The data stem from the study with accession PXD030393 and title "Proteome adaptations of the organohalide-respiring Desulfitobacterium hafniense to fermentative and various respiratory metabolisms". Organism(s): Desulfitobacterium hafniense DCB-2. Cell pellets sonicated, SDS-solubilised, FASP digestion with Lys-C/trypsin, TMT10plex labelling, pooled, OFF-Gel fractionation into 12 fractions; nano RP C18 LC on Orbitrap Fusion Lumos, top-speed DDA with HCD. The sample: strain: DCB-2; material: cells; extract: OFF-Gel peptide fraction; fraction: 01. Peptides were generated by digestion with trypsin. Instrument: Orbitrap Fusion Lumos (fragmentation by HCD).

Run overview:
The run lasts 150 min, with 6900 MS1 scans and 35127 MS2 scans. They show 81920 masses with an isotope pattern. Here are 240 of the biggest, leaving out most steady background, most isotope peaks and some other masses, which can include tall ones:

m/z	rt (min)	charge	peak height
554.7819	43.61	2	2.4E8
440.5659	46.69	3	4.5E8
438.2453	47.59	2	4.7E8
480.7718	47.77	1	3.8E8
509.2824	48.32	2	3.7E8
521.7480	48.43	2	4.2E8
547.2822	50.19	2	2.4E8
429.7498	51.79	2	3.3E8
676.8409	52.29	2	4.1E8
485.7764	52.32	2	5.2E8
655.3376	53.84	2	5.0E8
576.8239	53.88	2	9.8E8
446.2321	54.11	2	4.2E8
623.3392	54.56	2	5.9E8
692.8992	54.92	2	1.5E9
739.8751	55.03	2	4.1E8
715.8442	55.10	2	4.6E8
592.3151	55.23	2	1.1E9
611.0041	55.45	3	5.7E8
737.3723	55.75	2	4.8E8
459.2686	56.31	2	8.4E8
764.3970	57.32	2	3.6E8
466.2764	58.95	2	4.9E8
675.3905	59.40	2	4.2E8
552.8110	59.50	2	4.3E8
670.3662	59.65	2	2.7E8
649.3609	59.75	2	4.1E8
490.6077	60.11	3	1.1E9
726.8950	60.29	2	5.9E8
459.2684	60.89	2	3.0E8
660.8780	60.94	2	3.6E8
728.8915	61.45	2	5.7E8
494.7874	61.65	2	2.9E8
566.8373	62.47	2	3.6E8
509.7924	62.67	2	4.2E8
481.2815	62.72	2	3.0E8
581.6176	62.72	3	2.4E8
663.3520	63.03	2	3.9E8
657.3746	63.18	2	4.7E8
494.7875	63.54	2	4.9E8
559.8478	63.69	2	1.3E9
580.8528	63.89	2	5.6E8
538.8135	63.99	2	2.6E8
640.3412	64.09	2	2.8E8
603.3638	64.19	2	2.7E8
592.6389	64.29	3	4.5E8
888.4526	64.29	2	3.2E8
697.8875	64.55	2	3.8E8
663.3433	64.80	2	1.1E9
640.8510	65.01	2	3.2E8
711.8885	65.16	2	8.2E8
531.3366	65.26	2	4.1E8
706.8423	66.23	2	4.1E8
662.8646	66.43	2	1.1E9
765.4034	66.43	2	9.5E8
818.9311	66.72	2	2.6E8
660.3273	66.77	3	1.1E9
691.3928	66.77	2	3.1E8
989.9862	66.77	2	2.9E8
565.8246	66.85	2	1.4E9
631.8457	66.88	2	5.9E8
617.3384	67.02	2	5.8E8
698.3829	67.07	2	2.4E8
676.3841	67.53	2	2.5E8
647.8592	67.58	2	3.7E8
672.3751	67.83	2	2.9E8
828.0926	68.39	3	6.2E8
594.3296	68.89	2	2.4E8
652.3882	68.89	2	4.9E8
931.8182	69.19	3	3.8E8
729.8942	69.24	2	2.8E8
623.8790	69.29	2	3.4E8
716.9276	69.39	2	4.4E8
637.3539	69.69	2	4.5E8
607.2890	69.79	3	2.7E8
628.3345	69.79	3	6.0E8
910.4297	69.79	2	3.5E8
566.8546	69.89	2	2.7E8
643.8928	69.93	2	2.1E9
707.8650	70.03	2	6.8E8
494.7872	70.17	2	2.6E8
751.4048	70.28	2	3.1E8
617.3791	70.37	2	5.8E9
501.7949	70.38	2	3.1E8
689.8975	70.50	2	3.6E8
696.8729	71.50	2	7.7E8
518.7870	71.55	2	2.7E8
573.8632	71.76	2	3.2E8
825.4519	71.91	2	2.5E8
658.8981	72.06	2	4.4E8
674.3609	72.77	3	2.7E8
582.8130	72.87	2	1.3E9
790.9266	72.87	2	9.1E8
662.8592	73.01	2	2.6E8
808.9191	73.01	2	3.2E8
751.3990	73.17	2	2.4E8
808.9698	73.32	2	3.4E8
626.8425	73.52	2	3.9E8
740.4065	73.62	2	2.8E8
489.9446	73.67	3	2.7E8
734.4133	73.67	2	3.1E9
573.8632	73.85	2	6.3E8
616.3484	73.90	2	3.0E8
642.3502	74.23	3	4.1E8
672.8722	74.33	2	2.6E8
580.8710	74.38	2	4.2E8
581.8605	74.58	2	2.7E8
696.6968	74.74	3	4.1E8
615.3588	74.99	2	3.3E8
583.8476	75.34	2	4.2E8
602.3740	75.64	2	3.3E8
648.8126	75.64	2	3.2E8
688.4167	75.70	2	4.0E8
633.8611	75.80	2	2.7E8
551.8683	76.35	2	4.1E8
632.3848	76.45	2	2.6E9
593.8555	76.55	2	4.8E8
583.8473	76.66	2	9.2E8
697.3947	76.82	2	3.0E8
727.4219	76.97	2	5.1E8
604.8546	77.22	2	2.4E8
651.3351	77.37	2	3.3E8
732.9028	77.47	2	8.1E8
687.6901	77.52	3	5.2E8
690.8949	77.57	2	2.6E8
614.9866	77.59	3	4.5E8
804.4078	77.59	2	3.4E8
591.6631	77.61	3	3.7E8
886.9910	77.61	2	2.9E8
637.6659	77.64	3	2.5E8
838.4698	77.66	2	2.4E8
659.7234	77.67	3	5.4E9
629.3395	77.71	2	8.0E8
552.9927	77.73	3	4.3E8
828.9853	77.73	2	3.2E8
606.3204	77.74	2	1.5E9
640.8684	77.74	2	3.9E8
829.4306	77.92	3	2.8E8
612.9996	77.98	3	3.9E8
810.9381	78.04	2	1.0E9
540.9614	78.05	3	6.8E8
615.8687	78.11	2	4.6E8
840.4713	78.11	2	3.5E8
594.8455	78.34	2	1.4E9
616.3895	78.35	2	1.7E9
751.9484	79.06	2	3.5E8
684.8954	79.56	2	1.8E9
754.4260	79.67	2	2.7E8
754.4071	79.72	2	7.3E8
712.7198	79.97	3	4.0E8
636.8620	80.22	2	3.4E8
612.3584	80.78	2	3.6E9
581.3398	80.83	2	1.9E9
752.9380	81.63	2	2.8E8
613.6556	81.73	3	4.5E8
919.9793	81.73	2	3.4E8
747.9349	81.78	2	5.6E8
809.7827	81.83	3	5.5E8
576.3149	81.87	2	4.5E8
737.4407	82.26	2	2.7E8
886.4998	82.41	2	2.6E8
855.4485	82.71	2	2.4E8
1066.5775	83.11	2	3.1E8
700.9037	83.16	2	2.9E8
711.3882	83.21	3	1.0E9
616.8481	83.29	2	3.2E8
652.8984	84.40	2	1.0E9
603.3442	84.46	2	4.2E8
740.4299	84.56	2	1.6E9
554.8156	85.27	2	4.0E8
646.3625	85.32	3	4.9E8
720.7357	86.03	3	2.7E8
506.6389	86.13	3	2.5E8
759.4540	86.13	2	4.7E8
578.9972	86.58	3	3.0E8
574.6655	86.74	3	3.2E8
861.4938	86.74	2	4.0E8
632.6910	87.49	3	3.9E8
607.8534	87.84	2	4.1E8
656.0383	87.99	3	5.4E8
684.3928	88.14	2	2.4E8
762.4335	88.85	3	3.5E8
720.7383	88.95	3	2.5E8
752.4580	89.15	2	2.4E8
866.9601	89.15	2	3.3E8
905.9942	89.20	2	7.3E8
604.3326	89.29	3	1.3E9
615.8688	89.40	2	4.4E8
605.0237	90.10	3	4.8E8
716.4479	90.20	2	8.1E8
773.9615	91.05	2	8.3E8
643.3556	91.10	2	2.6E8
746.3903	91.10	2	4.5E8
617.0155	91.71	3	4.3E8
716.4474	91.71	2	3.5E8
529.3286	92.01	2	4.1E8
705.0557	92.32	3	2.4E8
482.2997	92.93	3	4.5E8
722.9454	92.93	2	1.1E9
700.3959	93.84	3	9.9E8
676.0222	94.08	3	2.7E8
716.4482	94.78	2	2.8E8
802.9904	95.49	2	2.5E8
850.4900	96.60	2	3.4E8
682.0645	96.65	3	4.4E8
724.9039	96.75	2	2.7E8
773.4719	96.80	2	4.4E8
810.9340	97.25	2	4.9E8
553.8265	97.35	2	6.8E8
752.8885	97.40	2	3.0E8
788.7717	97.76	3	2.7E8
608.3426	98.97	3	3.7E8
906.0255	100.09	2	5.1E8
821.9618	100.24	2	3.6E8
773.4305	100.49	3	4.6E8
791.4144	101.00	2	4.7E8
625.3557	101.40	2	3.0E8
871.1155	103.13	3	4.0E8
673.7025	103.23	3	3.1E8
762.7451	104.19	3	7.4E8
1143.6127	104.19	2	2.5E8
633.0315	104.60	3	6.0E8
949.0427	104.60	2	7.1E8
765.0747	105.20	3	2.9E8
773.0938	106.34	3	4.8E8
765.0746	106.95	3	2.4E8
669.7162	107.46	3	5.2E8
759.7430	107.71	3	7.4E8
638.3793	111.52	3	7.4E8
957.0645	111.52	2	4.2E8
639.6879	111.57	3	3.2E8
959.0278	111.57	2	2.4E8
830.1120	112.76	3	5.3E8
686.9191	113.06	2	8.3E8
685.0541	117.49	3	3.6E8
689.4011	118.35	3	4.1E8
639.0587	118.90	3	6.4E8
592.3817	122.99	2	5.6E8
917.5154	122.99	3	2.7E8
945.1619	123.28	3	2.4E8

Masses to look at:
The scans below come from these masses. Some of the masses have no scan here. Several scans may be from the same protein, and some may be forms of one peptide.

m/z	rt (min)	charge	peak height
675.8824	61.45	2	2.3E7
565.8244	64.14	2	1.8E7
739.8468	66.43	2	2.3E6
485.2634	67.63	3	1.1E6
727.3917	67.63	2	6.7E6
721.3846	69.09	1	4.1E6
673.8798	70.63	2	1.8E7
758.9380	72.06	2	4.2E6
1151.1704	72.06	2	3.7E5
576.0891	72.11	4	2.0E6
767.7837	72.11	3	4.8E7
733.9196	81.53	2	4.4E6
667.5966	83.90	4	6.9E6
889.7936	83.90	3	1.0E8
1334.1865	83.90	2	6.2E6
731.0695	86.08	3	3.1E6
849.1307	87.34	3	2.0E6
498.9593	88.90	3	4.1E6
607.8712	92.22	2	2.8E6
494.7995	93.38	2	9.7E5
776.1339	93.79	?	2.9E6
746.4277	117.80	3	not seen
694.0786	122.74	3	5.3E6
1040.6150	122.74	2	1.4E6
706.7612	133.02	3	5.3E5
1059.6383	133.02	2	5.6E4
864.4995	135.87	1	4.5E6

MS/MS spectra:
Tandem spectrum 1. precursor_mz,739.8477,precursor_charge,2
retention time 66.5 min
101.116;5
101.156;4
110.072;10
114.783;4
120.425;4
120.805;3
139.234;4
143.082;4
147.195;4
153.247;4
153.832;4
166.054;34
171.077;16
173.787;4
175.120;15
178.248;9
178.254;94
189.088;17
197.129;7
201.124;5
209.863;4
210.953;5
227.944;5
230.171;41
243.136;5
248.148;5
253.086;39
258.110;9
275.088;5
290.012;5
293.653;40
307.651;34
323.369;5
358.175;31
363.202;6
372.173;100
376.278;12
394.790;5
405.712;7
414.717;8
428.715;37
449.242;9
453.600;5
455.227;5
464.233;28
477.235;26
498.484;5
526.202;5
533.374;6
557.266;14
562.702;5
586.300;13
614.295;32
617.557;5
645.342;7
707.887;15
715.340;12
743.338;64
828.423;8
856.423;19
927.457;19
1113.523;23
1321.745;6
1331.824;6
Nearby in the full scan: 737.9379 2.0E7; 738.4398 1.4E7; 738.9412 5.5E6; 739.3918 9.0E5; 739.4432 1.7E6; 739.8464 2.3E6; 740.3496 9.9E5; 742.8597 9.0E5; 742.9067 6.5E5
Proposed peptide: [+229.1629]-SC[+57.0215]HEIAADLSM[+15.9949] (very strong, 99%)
Explained peaks: 110.072 [Imm-H] | 166.054 [y1] | 189.088 [y2-CH4SO] | 230.171 [tag ion] | 253.086 [y2] | 258.110 [internal-AAD] | 428.715 [b5 2+] | 449.242 [a2] | 455.227 [b6-H2O 2+] | 464.233 [b6 2+] | 477.235 [b2] | 557.266 [b8 2+] | 586.300 [a3] | 614.295 [b3] | 715.340 [a4] | 743.338 [b4] | 828.423 [a5] | 856.423 [b5] | 927.457 [b6] | 1113.523 [b8]

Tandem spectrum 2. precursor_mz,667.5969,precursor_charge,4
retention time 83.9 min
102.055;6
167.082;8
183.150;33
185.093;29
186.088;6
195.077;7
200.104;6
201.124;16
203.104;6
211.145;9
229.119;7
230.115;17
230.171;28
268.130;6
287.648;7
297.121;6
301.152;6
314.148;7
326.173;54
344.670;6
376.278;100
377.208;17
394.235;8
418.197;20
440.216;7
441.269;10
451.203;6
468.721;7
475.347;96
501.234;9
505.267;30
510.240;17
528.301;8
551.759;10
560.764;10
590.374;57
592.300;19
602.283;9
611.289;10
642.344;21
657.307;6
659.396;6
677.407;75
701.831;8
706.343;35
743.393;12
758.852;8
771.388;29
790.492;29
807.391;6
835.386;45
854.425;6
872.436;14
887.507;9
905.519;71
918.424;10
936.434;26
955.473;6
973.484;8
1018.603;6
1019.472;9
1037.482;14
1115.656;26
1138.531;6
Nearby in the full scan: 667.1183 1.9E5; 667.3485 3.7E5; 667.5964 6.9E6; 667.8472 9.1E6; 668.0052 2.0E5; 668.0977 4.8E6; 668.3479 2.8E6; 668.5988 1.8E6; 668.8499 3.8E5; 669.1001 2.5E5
Proposed peptide: [+229.1629]-M[+15.9949]QSNETTTTQANPIDLSDVK[+229.1629] (very strong, 99%)
Explained peaks: 102.055 [Imm-E] | 183.150 [internal-PI-CO] | 185.093 [internal-TT-H2O] | 186.088 [internal-AN] | 200.104 [internal-QA] | 201.124 [internal-LS] | 203.104 [internal-TT] | 211.145 [internal-PI] | 229.119 [internal-ID] | 230.115 [internal-TQ] | 230.171 [tag ion] | 301.152 [internal-TQA] | 314.148 [internal-QAN] | 326.173 [internal-PID] | 376.278 [y1] | 377.208 [b1] | 440.216 [internal-NPID] | 441.269 [b2-CH4SO] | 475.347 [y2] | 505.267 [b2] | 528.301 [b3-CH4SO] | 590.374 [y3] | 592.300 [b3] | 642.344 [b4-CH4SO] | 659.396 [y4-H2O] | 677.407 [y4] | 706.343 [b4] | 771.388 [b5-CH4SO] | 790.492 [y5] | 807.391 [a5] | 835.386 [b5] | 872.436 [b6-CH4SO] | 887.507 [y6-H2O] | 905.519 [y6] | 918.424 [b6-H2O] | 936.434 [b6] | 973.484 [b7-CH4SO] | 1018.603 [y7] | 1019.472 [b7-H2O] | 1037.482 [b7] | 1115.656 [y8] | 1138.531 [b8]

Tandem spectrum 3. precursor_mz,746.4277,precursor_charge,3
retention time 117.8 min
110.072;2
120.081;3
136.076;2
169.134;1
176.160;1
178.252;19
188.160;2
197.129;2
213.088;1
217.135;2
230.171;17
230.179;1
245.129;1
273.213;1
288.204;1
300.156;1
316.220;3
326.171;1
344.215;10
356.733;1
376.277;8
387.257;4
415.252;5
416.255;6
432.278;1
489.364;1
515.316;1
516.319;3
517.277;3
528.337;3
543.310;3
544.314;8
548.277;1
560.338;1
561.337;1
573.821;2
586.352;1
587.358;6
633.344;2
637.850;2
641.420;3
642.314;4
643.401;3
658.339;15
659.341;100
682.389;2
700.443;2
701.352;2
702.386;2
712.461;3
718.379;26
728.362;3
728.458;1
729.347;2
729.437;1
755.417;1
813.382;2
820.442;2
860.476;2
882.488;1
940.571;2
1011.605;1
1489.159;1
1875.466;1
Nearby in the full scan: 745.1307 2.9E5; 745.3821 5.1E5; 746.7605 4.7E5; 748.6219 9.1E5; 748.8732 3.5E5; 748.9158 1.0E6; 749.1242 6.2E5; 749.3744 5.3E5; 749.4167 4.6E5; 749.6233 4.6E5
Proposed peptide: [+229.1629]-AAGVIALDAPFLNYTDK[+229.1629] (strong, 85%) / something unlisted (very weak, 15%)
Explained peaks: 120.081 [Imm-F] | 136.076 [Imm-Y] | 230.171 [tag ion] | 273.213 [a1] | 376.277 [y1] | 528.337 [b4] | 641.420 [b5] | 712.461 [b6] | 755.417 [y4] | 940.571 [b8] | 1011.605 [b9]

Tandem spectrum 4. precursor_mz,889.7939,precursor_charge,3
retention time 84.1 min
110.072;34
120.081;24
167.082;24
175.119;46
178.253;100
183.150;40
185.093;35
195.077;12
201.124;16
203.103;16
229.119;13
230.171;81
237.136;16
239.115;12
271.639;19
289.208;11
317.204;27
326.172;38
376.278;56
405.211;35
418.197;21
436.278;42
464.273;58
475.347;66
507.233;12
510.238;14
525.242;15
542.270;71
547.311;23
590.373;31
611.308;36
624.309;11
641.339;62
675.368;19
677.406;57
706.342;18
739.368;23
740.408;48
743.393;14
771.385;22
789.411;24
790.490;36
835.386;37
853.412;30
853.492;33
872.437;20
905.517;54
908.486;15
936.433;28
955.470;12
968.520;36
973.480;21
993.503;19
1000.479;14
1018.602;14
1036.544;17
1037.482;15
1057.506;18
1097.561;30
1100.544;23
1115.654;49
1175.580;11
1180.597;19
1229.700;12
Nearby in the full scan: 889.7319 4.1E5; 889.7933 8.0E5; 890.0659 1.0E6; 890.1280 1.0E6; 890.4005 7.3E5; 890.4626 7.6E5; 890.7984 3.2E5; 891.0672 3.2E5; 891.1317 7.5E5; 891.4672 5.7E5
The same neutral mass as scan 2, at another charge and at about the same time. Shared peaks include scan 2's y1, y2, y3, y4, y5, y6, y7 and y8.
Proposed peptide: [+229.1629]-M[+15.9949]QSNETTTTQANPIDLSDVK[+229.1629] (very strong, 99%)
Explained peaks: 230.171 [tag ion] | 326.172 [internal-PID] | 376.278 [y1] | 475.347 [y2] | 590.373 [y3] | 677.406 [y4] | 706.342 [b4] | 771.385 [b5-CH4SO] | 790.490 [y5] | 835.386 [b5] | 872.437 [b6-CH4SO] | 905.517 [y6] | 908.486 [y15-NH3 2+] | 936.433 [b6] | 973.480 [b7-CH4SO] | 1018.602 [y7] | 1037.482 [b7] | 1115.654 [y8] | 1175.580 [b9-CH4SO] | 1229.700 [y9]

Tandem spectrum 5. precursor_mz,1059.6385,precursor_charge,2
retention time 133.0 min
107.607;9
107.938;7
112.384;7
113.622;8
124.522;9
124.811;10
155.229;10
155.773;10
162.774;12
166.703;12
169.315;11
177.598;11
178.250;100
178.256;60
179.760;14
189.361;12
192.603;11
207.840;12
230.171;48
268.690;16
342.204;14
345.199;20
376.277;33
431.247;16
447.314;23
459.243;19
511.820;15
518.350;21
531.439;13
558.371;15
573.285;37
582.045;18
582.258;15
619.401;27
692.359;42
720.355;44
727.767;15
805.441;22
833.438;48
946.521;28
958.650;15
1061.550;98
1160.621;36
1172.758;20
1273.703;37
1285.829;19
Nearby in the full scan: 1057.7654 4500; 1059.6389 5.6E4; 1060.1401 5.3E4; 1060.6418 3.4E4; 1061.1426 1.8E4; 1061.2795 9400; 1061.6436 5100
Proposed peptide: [+229.1629]-DNNFLLDVILITAAK[+229.1629] (very strong, 99%)
Explained peaks: 230.171 [tag ion] | 342.204 [internal-LLD] | 345.199 [b1] | 376.277 [y1] | 431.247 [a2] | 447.314 [y2] | 459.243 [b2] | 518.350 [y3] | 573.285 [b3] | 619.401 [y4] | 692.359 [a4] | 720.355 [b4] | 805.441 [a5] | 833.438 [b5] | 946.521 [b6] | 958.650 [y7] | 1061.550 [b7] | 1160.621 [b8] | 1172.758 [y9] | 1273.703 [b9] | 1285.829 [y10]

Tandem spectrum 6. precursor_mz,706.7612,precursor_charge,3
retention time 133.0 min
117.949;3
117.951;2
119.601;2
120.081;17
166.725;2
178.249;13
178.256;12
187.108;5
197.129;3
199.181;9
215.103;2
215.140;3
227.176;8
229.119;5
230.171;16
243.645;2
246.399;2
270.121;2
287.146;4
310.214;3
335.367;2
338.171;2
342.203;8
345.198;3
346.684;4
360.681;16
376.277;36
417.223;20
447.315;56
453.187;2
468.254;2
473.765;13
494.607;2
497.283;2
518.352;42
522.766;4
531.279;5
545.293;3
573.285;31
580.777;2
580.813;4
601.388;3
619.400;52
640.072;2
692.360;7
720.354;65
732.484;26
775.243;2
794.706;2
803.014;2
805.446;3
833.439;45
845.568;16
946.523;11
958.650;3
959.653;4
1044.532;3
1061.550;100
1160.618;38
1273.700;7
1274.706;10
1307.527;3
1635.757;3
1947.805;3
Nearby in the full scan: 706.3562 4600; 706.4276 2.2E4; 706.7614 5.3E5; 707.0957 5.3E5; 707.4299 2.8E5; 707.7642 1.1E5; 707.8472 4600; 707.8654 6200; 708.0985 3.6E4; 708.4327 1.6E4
The same neutral mass as scan 5, at another charge and at about the same time. The peaks in common include that scan's b7, b8, b9, y1, y2, y3, y4 and y7.
Proposed peptide: [+229.1629]-DNNFLLDVILITAAK[+229.1629] (very strong, 99%)
Explained peaks: 120.081 [Imm-F] | 187.108 [internal-DV-CO] | 197.129 [internal-IT-H2O] | 199.181 [internal-LL-CO] | 215.103 [internal-DV] | 215.140 [internal-IT] | 227.176 [internal-LL] | 229.119 [internal-LD] | 230.171 [tag ion] | 342.203 [internal-LLD] | 345.198 [b1] | 376.277 [y1] | 447.315 [y2] | 518.352 [y3] | 545.293 [a3] | 573.285 [b3] | 601.388 [y4-H2O] | 619.400 [y4] | 692.360 [a4] | 720.354 [b4] | 732.484 [y5] | 805.446 [a5] | 833.439 [b5] | 845.568 [y6] | 946.523 [b6] | 958.650 [y7] | 1044.532 [b7-NH3] | 1061.550 [b7] | 1160.618 [b8] | 1273.700 [b9] | 1274.706 [b9 isotope]

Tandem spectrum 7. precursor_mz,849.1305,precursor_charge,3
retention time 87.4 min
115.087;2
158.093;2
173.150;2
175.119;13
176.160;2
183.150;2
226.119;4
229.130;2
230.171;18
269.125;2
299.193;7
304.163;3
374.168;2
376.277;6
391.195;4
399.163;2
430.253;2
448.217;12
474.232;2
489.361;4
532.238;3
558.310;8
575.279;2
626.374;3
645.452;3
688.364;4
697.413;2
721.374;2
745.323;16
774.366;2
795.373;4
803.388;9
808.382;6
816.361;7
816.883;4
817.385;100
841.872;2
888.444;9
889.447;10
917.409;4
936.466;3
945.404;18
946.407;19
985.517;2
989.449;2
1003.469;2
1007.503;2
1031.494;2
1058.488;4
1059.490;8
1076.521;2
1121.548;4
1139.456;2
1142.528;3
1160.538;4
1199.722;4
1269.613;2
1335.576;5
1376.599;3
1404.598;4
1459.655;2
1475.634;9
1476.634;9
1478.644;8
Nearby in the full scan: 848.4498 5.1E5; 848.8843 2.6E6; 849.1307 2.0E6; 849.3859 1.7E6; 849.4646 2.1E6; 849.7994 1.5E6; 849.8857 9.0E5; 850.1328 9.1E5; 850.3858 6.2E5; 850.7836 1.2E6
Proposed peptide: [+229.1629]-NVDYSQANPQPLENTGVLK[+229.1629] (strong, 90%)
Explained peaks: 230.171 [tag ion] | 376.277 [y1] | 489.361 [y2] | 558.310 [b3] | 645.452 [y4] | 721.374 [b4] | 936.466 [b6] | 1007.503 [b7] | 1121.548 [b8] | 1199.722 [y9]

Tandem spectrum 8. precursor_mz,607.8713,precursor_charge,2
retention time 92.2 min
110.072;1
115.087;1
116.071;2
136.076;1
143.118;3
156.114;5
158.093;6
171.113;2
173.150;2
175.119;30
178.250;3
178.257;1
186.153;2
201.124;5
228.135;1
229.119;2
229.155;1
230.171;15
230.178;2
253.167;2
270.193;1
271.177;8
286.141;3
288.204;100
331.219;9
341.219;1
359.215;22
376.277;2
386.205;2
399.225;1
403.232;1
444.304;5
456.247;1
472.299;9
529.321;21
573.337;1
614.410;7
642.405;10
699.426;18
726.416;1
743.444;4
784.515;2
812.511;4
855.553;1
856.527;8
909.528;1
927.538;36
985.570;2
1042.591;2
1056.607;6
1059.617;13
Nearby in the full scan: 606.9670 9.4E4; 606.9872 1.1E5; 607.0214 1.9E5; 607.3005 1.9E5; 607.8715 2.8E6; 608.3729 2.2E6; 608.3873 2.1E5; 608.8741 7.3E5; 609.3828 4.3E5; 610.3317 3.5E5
Proposed peptide: [+229.1629]-EIGIGIDIR (very strong, 99%)
Explained peaks: 143.118 [internal-IG-CO] | 158.093 [y1-NH3] | 171.113 [internal-IG] | 175.119 [y1] | 201.124 [internal-ID-CO] | 228.135 [internal-GIG] | 229.119 [internal-ID] | 230.171 [tag ion] | 270.193 [y2-H2O] | 271.177 [y2-NH3] | 286.141 [internal-GID] | 288.204 [y2] | 331.219 [a1] | 341.219 [internal-IGIG] | 359.215 [b1] | 386.205 [y3-NH3] | 399.225 [internal-IGID] | 403.232 [y3] | 444.304 [a2] | 472.299 [b2] | 529.321 [b3] | 573.337 [y5] | 614.410 [a4] | 642.405 [b4] | 699.426 [b5] | 726.416 [y7-NH3] | 743.444 [y7] | 784.515 [a6] | 812.511 [b6] | 856.527 [y8] | 909.528 [b7-H2O] | 927.538 [b7]

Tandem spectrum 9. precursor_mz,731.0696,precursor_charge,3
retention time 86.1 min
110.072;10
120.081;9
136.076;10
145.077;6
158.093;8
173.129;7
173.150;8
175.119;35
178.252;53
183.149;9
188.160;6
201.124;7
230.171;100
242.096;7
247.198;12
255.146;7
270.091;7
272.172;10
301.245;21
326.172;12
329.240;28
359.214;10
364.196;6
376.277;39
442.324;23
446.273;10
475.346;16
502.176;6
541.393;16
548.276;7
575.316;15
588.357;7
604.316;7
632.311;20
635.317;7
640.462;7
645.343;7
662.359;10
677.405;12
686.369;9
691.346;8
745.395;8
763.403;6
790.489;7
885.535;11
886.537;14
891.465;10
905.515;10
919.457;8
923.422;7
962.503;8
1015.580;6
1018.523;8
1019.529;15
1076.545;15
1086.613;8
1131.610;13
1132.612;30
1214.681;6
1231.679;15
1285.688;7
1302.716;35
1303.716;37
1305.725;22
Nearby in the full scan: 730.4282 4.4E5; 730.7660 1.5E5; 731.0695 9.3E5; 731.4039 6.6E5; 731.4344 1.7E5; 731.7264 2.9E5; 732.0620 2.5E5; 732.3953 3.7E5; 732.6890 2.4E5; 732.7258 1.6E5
Compared with scan 2, the neutral mass is about 476.17 Da lighter. The peaks in common include that scan's y1, y2, y4, y5 and y6. Moved by the same mass: scan 2's b5 to 359.214 (b1 here), b8 to 662.359 (b4 here).
Proposed peptide: [+229.1629]-ETTTTQANPIDLSDVK[+229.1629] (very strong, 99%)
Explained peaks: 230.171 [tag ion] | 359.214 [b1] | 376.277 [y1] | 475.346 [y2] | 662.359 [b4] | 677.405 [y4] | 745.395 [b5-H2O] | 763.403 [b5] | 790.489 [y5] | 891.465 [b6] | 905.515 [y6] | 962.503 [b7] | 1076.545 [b8]

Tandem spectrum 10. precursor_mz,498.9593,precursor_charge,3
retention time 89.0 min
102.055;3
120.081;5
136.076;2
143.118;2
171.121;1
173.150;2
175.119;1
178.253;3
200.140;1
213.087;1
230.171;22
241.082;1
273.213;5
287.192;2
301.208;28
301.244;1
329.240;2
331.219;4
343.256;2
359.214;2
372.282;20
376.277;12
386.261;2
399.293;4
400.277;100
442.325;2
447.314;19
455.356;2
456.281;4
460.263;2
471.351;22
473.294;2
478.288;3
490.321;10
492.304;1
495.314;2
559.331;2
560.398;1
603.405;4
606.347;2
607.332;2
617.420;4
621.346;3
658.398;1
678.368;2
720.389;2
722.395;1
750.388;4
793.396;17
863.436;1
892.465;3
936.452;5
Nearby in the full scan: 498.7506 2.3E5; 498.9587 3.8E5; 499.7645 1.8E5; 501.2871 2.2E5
Proposed peptide: [+229.1629]-ETFADVINK[+229.1629] (very strong, 99%)
Explained peaks: 102.055 [Imm-E] | 120.081 [Imm-F] | 230.171 [tag ion] | 331.219 [a1] | 359.214 [b1] | 376.277 [y1] | 460.263 [b2] | 473.294 [y2-NH3] | 490.321 [y2] | 603.405 [y3] | 607.332 [b3] | 678.368 [b4] | 793.396 [b5] | 892.465 [b6]

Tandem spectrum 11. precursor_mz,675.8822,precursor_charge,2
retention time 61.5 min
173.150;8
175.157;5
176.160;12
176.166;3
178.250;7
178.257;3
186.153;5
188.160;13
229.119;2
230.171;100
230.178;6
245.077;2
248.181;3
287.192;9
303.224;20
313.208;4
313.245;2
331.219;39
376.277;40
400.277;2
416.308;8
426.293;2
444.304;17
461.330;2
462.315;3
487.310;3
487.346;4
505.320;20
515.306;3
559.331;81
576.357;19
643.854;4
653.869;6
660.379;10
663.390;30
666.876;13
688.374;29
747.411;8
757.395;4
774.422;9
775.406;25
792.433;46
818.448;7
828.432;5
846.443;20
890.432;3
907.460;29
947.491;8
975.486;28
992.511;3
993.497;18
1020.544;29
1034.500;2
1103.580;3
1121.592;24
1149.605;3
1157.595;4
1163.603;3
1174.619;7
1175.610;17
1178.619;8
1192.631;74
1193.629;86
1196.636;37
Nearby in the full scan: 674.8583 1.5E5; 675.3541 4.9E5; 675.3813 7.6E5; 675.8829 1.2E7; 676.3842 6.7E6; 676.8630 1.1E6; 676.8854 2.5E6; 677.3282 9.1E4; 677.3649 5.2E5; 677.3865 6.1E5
Proposed peptide: no peptide assigned

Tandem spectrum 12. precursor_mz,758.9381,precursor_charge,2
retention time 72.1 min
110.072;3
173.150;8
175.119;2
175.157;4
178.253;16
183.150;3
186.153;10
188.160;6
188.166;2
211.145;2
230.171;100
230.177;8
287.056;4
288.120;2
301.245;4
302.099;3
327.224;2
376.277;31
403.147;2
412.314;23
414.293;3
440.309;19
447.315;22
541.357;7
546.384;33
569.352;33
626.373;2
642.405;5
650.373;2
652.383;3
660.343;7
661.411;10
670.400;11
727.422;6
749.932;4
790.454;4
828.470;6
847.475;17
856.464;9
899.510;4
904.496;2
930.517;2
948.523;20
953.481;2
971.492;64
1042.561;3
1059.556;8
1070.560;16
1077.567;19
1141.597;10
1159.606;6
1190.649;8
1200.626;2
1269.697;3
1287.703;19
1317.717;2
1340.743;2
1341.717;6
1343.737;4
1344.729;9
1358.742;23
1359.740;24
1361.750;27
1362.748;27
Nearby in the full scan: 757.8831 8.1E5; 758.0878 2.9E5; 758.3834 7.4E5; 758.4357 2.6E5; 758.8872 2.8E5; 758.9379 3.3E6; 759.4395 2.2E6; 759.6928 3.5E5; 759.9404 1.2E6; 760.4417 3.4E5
Proposed peptide: [+229.1629]-PIETGEDVAK[+229.1629] (very strong, 99%)
Explained peaks: 230.171 [tag ion] | 288.120 [internal-ETG] | 302.099 [internal-GED] | 327.224 [b1] | 376.277 [y1] | 403.147 [internal-TGED] | 412.314 [a2] | 440.309 [b2] | 447.315 [y2] | 541.357 [a3] | 546.384 [y3] | 569.352 [b3] | 642.405 [a4] | 652.383 [b4-H2O] | 661.411 [y4] | 670.400 [b4] | 727.422 [b5] | 749.932 [p-H2O 2+] | 790.454 [y5] | 828.470 [a6] | 847.475 [y6] | 856.464 [b6] | 930.517 [y7-H2O] | 948.523 [y7] | 953.481 [b7-H2O] | 971.492 [b7] | 1042.561 [a8] | 1059.556 [y8-H2O] | 1070.560 [b8] | 1077.567 [y8] | 1141.597 [b9] | 1190.649 [y9]

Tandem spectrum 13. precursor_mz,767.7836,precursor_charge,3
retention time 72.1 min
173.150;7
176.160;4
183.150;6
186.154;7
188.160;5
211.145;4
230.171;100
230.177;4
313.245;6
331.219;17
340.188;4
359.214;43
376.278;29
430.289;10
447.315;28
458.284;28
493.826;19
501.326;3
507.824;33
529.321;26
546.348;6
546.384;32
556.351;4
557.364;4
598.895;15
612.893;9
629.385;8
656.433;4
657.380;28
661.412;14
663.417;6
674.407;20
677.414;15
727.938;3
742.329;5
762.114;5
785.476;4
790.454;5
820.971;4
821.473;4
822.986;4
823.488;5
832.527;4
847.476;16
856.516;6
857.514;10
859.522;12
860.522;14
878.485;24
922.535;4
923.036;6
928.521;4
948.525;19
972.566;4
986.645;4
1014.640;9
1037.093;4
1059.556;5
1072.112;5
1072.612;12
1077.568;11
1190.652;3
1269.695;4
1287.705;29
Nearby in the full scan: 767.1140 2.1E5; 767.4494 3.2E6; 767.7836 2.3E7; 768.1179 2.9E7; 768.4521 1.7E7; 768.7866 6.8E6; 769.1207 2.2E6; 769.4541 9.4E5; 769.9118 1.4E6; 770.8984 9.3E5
Against scan 12, this peptide measures about 784.47 Da heavier. Recurring here: that scan's y2, y3, y4, y5, y6, y7, y8 and y9.
Proposed peptide: [+229.1629]-EVAQK[+229.1629]PIETGEDVAK[+229.1629] (very strong, 99%)
Explained peaks: 183.150 [internal-PI-CO] | 211.145 [internal-PI] | 230.171 [tag ion] | 331.219 [a1] | 340.188 [internal-PIE] | 359.214 [b1] | 376.278 [y1] | 430.289 [a2] | 447.315 [y2] | 458.284 [b2] | 501.326 [a3] | 507.824 [b5 2+] | 529.321 [b3] | 546.384 [y3] | 556.351 [b6 2+] | 557.364 [internal-AQK[+229.1629]] | 612.893 [b7 2+] | 629.385 [a4] | 656.433 [internal-VAQK[+229.1629]] | 657.380 [b4] | 661.412 [y4] | 677.414 [b8 2+] | 727.938 [b9 2+] | 762.114 [p-NH3 3+] | 790.454 [y5] | 820.971 [b11 2+] | 821.473 [b11 2+ isotope] | 822.986 [y11 2+] | 823.488 [y11 2+ isotope] | 847.476 [y6] | 878.485 [b12 2+] | 922.535 [y13 2+] | 923.036 [y13 2+ isotope] | 948.525 [y7] | 986.645 [a5] | 1014.640 [b5] | 1059.556 [y8-H2O] | 1077.568 [y8] | 1190.652 [y9] | 1269.695 [y10-H2O] | 1287.705 [y10]

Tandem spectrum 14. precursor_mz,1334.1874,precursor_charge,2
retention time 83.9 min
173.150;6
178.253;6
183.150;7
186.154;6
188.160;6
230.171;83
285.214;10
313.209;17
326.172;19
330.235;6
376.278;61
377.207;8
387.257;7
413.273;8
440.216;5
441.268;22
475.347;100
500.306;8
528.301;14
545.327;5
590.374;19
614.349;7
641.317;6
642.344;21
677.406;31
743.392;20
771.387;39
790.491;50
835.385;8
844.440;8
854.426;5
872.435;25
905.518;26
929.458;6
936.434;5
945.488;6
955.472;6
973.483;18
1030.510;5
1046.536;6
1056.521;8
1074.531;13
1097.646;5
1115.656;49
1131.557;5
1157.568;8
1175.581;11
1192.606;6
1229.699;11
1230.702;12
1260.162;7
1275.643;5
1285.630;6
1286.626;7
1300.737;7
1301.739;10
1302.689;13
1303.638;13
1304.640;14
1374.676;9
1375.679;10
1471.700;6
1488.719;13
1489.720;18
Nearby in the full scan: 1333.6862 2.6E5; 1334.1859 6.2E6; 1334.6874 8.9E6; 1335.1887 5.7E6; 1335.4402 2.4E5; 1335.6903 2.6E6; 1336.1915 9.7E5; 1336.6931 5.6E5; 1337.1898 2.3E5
The same neutral mass as scan 4, in a different charge state and at about the same time. Recurring here: that scan's y1, y2, y3, y4, y5, y6, y8 and y9.
Proposed peptide: [+229.1629]-M[+15.9949]QSNETTTTQANPIDLSDVK[+229.1629] (very strong, 99%)
Explained peaks: 230.171 [tag ion] | 326.172 [internal-PID] | 376.278 [y1] | 377.207 [b1] | 440.216 [internal-NPID] | 441.268 [b2-CH4SO] | 475.347 [y2] | 528.301 [b3-CH4SO] | 590.374 [y3] | 641.317 [internal-PIDLSD] | 642.344 [b4-CH4SO] | 677.406 [y4] | 771.387 [b5-CH4SO] | 790.491 [y5] | 835.385 [b5] | 872.435 [b6-CH4SO] | 905.518 [y6] | 936.434 [b6] | 973.483 [b7-CH4SO] | 1074.531 [b8-CH4SO] | 1097.646 [y8-H2O] | 1115.656 [y8] | 1175.581 [b9-CH4SO] | 1229.699 [y9] | 1230.702 [y9 isotope] | 1300.737 [y10] | 1301.739 [y10 isotope] | 1303.638 [b10-CH4SO] | 1304.640 [b10-CH4SO isotope] | 1374.676 [b11-CH4SO] | 1375.679 [b11-CH4SO isotope] | 1488.719 [b12-CH4SO] | 1489.720 [b12-CH4SO isotope]

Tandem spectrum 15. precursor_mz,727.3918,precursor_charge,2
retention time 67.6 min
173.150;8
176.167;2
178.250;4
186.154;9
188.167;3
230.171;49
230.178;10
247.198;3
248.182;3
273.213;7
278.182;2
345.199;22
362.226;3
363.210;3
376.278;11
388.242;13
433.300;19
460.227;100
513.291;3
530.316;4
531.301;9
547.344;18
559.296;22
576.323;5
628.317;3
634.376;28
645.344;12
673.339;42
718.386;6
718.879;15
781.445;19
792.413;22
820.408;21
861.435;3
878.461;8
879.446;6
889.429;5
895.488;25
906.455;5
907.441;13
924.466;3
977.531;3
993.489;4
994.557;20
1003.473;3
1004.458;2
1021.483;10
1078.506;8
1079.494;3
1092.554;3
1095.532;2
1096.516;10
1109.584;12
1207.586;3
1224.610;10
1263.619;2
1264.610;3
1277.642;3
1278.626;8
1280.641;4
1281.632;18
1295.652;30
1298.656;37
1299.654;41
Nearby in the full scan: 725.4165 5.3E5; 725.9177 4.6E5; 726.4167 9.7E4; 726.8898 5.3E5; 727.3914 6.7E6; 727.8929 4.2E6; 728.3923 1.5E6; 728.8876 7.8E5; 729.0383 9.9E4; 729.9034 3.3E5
Proposed peptide: [+229.1629]-DDVNFSNGK[+229.1629] (very strong, 99%)
Explained peaks: 230.171 [tag ion] | 345.199 [b1] | 376.278 [y1] | 433.300 [y2] | 460.227 [b2] | 530.316 [y3-NH3] | 531.301 [a3] | 547.344 [y3] | 559.296 [b3] | 634.376 [y4] | 645.344 [a4] | 673.339 [b4] | 718.386 [p-H2O 2+] | 718.879 [p-NH3 2+] | 781.445 [y5] | 792.413 [a5] | 820.408 [b5] | 878.461 [y6-NH3] | 879.446 [a6] | 889.429 [b6-H2O] | 895.488 [y6] | 907.441 [b6] | 977.531 [y7-NH3] | 993.489 [a7] | 994.557 [y7] | 1003.473 [b7-H2O] | 1004.458 [b7-NH3] | 1021.483 [b7] | 1078.506 [b8] | 1092.554 [y8-NH3] | 1109.584 [y8]

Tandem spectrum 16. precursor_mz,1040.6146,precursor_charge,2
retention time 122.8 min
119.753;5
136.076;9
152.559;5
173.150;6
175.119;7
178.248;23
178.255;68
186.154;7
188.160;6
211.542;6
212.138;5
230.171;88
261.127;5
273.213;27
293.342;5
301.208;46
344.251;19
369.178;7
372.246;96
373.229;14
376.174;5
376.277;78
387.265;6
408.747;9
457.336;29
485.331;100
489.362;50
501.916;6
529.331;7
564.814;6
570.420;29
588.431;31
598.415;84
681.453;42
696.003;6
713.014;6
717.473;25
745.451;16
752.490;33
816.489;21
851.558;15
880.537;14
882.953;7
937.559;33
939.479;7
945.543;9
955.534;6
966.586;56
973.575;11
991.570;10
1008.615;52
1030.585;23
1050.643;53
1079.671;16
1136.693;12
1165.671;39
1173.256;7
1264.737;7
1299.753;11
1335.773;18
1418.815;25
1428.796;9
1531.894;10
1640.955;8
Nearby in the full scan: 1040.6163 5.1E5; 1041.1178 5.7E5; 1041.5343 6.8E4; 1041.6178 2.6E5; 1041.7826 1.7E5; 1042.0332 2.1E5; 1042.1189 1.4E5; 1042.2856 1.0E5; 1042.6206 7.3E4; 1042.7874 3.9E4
Proposed peptide: [+229.1629]-AALLM[+15.9949]AVDLGYEVIK[+229.1629] (very strong, 99%)
Explained peaks: 136.076 [Imm-Y] | 230.171 [tag ion] | 261.127 [internal-LM[+15.9949]] | 273.213 [a1] | 301.208 [b1] | 344.251 [a2] | 372.246 [b2] | 376.277 [y1] | 457.336 [a3] | 485.331 [b3] | 489.362 [y2] | 570.420 [y3-H2O] | 588.431 [y3] | 598.415 [b4] | 681.453 [b5-CH4SO] | 717.473 [y4] | 745.451 [b5] | 752.490 [b6-CH4SO] | 816.489 [b6] | 851.558 [b7-CH4SO] | 880.537 [y5] | 937.559 [y6] | 966.586 [b8-CH4SO] | 1008.615 [p-CH4SO 2+] | 1030.585 [b8] | 1050.643 [y7] | 1079.671 [b9-CH4SO] | 1136.693 [b10-CH4SO] | 1165.671 [y8] | 1264.737 [y9] | 1299.753 [b11-CH4SO] | 1335.773 [y10] | 1418.815 [y11-CH4SO] | 1428.796 [b12-CH4SO] | 1531.894 [y12-CH4SO] | 1640.955 [b14-CH4SO]

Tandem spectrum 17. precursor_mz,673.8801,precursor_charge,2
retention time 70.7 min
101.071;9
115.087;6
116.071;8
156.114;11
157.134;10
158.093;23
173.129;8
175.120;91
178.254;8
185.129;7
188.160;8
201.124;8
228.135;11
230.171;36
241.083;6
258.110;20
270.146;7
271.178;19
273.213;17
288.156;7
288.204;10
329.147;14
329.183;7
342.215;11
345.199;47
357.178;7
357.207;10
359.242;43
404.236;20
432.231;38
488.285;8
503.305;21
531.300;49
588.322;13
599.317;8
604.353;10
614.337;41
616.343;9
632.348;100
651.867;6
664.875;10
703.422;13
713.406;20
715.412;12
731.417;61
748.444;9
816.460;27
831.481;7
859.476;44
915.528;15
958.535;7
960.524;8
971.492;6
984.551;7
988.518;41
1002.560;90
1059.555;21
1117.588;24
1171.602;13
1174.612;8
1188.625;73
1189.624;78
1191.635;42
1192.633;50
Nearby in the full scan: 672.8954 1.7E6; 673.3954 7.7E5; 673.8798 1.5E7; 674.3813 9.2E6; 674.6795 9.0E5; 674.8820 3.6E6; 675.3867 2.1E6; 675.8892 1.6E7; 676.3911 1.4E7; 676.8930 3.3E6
Proposed peptide: [+229.1629]-DSVTVQEALR (very strong, 99%)
Explained peaks: 101.071 [Imm-Q] | 157.134 [internal-AL-CO] | 158.093 [y1-NH3] | 173.129 [internal-VT-CO] | 175.120 [y1] | 185.129 [internal-AL] | 201.124 [internal-VT] | 228.135 [internal-VQ] | 230.171 [tag ion] | 258.110 [internal-QE] | 270.146 [internal-SVT-H2O] | 271.178 [y2-NH3] | 288.156 [internal-SVT] | 288.204 [y2] | 329.147 [internal-QEA] | 329.183 [internal-TVQ] | 342.215 [y3-NH3] | 345.199 [b1] | 357.178 [internal-VQE] | 359.242 [y3] | 404.236 [a2] | 432.231 [b2] | 488.285 [y4] | 503.305 [a3] | 531.300 [b3] | 599.317 [y5-NH3] | 604.353 [a4] | 614.337 [b4-H2O] | 616.343 [y5] | 632.348 [b4] | 664.875 [p-H2O 2+] | 703.422 [a5] | 713.406 [b5-H2O] | 715.412 [y6] | 731.417 [b5] | 816.460 [y7] | 831.481 [a6] | 859.476 [b6] | 915.528 [y8] | 960.524 [a7] | 971.492 [b7-NH3] | 984.551 [y9-H2O] | 988.518 [b7] | 1002.560 [y9] | 1059.555 [b8]

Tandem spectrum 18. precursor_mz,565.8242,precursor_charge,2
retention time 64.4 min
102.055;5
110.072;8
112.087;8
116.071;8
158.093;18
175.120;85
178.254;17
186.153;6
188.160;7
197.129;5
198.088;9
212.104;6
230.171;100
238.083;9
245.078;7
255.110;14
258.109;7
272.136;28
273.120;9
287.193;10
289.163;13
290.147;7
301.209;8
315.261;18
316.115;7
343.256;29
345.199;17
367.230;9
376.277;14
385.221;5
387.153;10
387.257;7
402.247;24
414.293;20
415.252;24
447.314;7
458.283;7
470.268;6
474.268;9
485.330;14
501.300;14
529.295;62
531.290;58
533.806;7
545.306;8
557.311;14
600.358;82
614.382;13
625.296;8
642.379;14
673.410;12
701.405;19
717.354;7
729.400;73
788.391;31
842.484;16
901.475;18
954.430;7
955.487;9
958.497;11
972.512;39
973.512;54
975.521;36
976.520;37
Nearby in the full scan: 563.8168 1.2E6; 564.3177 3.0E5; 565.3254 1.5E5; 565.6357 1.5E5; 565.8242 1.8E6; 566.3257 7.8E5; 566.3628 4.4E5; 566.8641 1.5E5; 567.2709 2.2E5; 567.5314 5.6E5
Proposed peptide: [+229.1629]-LAADEINR (very strong, 99%)
Explained peaks: 102.055 [Imm-E] | 112.087 [Imm-R-NH3] | 158.093 [y1-NH3] | 175.120 [y1] | 230.171 [tag ion] | 245.078 [internal-DE] | 258.109 [internal-AAD] | 272.136 [y2-NH3] | 289.163 [y2] | 315.261 [a1] | 316.115 [internal-ADE] | 343.256 [b1] | 385.221 [y3-NH3] | 387.153 [internal-AADE] | 402.247 [y3] | 414.293 [b2] | 485.330 [b3] | 531.290 [y4] | 557.311 [p-NH3 2+] | 600.358 [b4] | 701.405 [a5] | 717.354 [y6] | 729.400 [b5] | 788.391 [y7] | 842.484 [b6]

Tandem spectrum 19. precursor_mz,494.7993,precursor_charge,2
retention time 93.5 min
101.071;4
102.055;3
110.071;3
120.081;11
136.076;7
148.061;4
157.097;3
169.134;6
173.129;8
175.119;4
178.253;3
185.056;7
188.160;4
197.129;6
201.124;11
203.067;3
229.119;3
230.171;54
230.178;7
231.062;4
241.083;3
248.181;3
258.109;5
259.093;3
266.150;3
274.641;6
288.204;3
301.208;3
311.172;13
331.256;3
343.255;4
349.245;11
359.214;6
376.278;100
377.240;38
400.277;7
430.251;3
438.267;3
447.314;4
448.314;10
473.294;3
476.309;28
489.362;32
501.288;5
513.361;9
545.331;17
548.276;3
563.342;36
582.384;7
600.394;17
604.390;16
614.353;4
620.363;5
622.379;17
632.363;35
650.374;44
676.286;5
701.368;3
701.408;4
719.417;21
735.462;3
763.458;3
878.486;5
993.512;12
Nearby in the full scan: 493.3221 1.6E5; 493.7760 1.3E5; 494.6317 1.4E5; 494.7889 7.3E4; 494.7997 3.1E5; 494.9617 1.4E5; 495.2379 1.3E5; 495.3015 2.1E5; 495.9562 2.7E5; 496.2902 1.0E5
Proposed peptide: [+229.1629]-LGISIQE (weak, 55%) / something unlisted (weak, 45%)
Explained peaks: 101.071 [Imm-Q] | 102.055 [Imm-E] | 148.061 [y1] | 230.171 [tag ion] | 258.109 [y2-H2O] | 259.093 [y2-NH3] | 343.255 [b1] | 400.277 [b2] | 513.361 [b3] | 582.384 [b4-H2O] | 600.394 [b4]

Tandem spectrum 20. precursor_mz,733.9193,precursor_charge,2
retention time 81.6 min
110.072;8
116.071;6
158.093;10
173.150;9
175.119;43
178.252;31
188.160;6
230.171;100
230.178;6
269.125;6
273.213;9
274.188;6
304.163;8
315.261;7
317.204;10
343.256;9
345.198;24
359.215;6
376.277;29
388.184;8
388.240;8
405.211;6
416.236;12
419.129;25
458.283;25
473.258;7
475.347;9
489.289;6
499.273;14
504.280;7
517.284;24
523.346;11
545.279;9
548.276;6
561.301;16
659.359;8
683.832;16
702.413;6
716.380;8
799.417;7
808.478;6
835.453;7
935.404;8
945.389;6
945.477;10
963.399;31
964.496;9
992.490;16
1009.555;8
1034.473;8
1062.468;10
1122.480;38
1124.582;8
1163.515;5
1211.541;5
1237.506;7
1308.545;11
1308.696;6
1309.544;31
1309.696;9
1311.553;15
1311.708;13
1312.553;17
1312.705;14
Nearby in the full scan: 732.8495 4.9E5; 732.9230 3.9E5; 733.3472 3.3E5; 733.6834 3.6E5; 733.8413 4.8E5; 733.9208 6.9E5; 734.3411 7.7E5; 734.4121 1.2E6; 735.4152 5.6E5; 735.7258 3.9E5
Proposed peptide: [+229.1629]-IDNSGFEVK[+229.1629] (very strong, 99%)
Explained peaks: 230.171 [tag ion] | 315.261 [a1] | 343.256 [b1] | 376.277 [y1] | 458.283 [b2] | 475.347 [y2] | 659.359 [b4] | 716.380 [b5] | 808.478 [y5] | 964.496 [a7] | 992.490 [b7] | 1009.555 [y7] | 1124.582 [y8]

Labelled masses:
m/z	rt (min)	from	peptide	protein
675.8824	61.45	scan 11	unknown	-
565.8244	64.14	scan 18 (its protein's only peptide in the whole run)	[+229.1629]-LAADEINR	histidine kinase (B8FSX7) (rests on one peptide)
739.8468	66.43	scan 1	[+229.1629]-SC[+57.0215]HEIAADLSM[+15.9949]	Transcriptional regulatory protein (B8G181)
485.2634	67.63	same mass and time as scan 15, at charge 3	[+229.1629]-DDVNFSNGK[+229.1629]	Extracellular solute-binding protein family 5 (B8G0Y5)
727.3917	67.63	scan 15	[+229.1629]-DDVNFSNGK[+229.1629]	Extracellular solute-binding protein family 5 (B8G0Y5)
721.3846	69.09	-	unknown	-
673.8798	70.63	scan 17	[+229.1629]-DSVTVQEALR	Transcriptional regulatory protein (B8G181)
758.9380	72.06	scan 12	[+229.1629]-PIETGEDVAK[+229.1629]	Uncharacterized protein (B8FZM5)
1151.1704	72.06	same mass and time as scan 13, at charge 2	[+229.1629]-EVAQK[+229.1629]PIETGEDVAK[+229.1629]	Uncharacterized protein (B8FZM5)
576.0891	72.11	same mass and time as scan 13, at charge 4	[+229.1629]-EVAQK[+229.1629]PIETGEDVAK[+229.1629]	Uncharacterized protein (B8FZM5)
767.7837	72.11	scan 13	[+229.1629]-EVAQK[+229.1629]PIETGEDVAK[+229.1629]	Uncharacterized protein (B8FZM5)
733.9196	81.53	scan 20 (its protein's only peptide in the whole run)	[+229.1629]-IDNSGFEVK[+229.1629]	DUF112 domain-containing protein (B8FV42) (rests on one peptide)
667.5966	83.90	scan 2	[+229.1629]-M[+15.9949]QSNETTTTQANPIDLSDVK[+229.1629]	Uncharacterized protein (B8FZM5)
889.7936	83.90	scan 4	[+229.1629]-M[+15.9949]QSNETTTTQANPIDLSDVK[+229.1629]	Uncharacterized protein (B8FZM5)
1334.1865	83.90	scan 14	[+229.1629]-M[+15.9949]QSNETTTTQANPIDLSDVK[+229.1629]	Uncharacterized protein (B8FZM5)
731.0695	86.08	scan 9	[+229.1629]-ETTTTQANPIDLSDVK[+229.1629]	Uncharacterized protein (B8FZM5)
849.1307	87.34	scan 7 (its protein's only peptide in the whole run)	[+229.1629]-NVDYSQANPQPLENTGVLK[+229.1629]	Phosphonate ABC transporter, periplasmic phosphonate-binding protein (B8G135) (rests on one peptide)
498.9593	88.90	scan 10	[+229.1629]-ETFADVINK[+229.1629]	Extracellular solute-binding protein family 5 (B8G0Y5)
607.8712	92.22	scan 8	[+229.1629]-EIGIGIDIR	Extracellular solute-binding protein family 5 (B8G0Y5)
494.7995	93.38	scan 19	[+229.1629]-LGISIQE (uncertain)	Citrate (Pro-3S)-lyase (B8FY77), if the peptide is right
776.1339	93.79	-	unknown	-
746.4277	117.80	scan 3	[+229.1629]-AAGVIALDAPFLNYTDK[+229.1629]	Citrate (Pro-3S)-lyase (B8FY77)
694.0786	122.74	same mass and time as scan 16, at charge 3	[+229.1629]-AALLM[+15.9949]AVDLGYEVIK[+229.1629]	Uncharacterized protein (B8FZM5)
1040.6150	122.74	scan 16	[+229.1629]-AALLM[+15.9949]AVDLGYEVIK[+229.1629]	Uncharacterized protein (B8FZM5)
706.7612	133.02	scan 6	[+229.1629]-DNNFLLDVILITAAK[+229.1629]	Transcriptional regulatory protein (B8G181)
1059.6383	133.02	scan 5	[+229.1629]-DNNFLLDVILITAAK[+229.1629]	Transcriptional regulatory protein (B8G181)
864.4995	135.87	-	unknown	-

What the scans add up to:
- Scans 1, 5, 6 and 17: 3 peptides of Transcriptional regulatory protein (Dhaf_1239, B8G181). These scans cover residues 74-98 and 179-189 of its 225 residues.
- Scans 2, 4, 9, 12, 13, 14 and 16: 5 peptides of Uncharacterized protein (Dhaf_1039, B8FZM5). These scans cover residues 1-50 of its 92 residues.
- Scans 8, 10 and 15: 3 peptides of Extracellular solute-binding protein family 5 (Dhaf_0337, B8G0Y5). These scans cover residues 107-115, 299-307 and 388-396 of its 521 residues.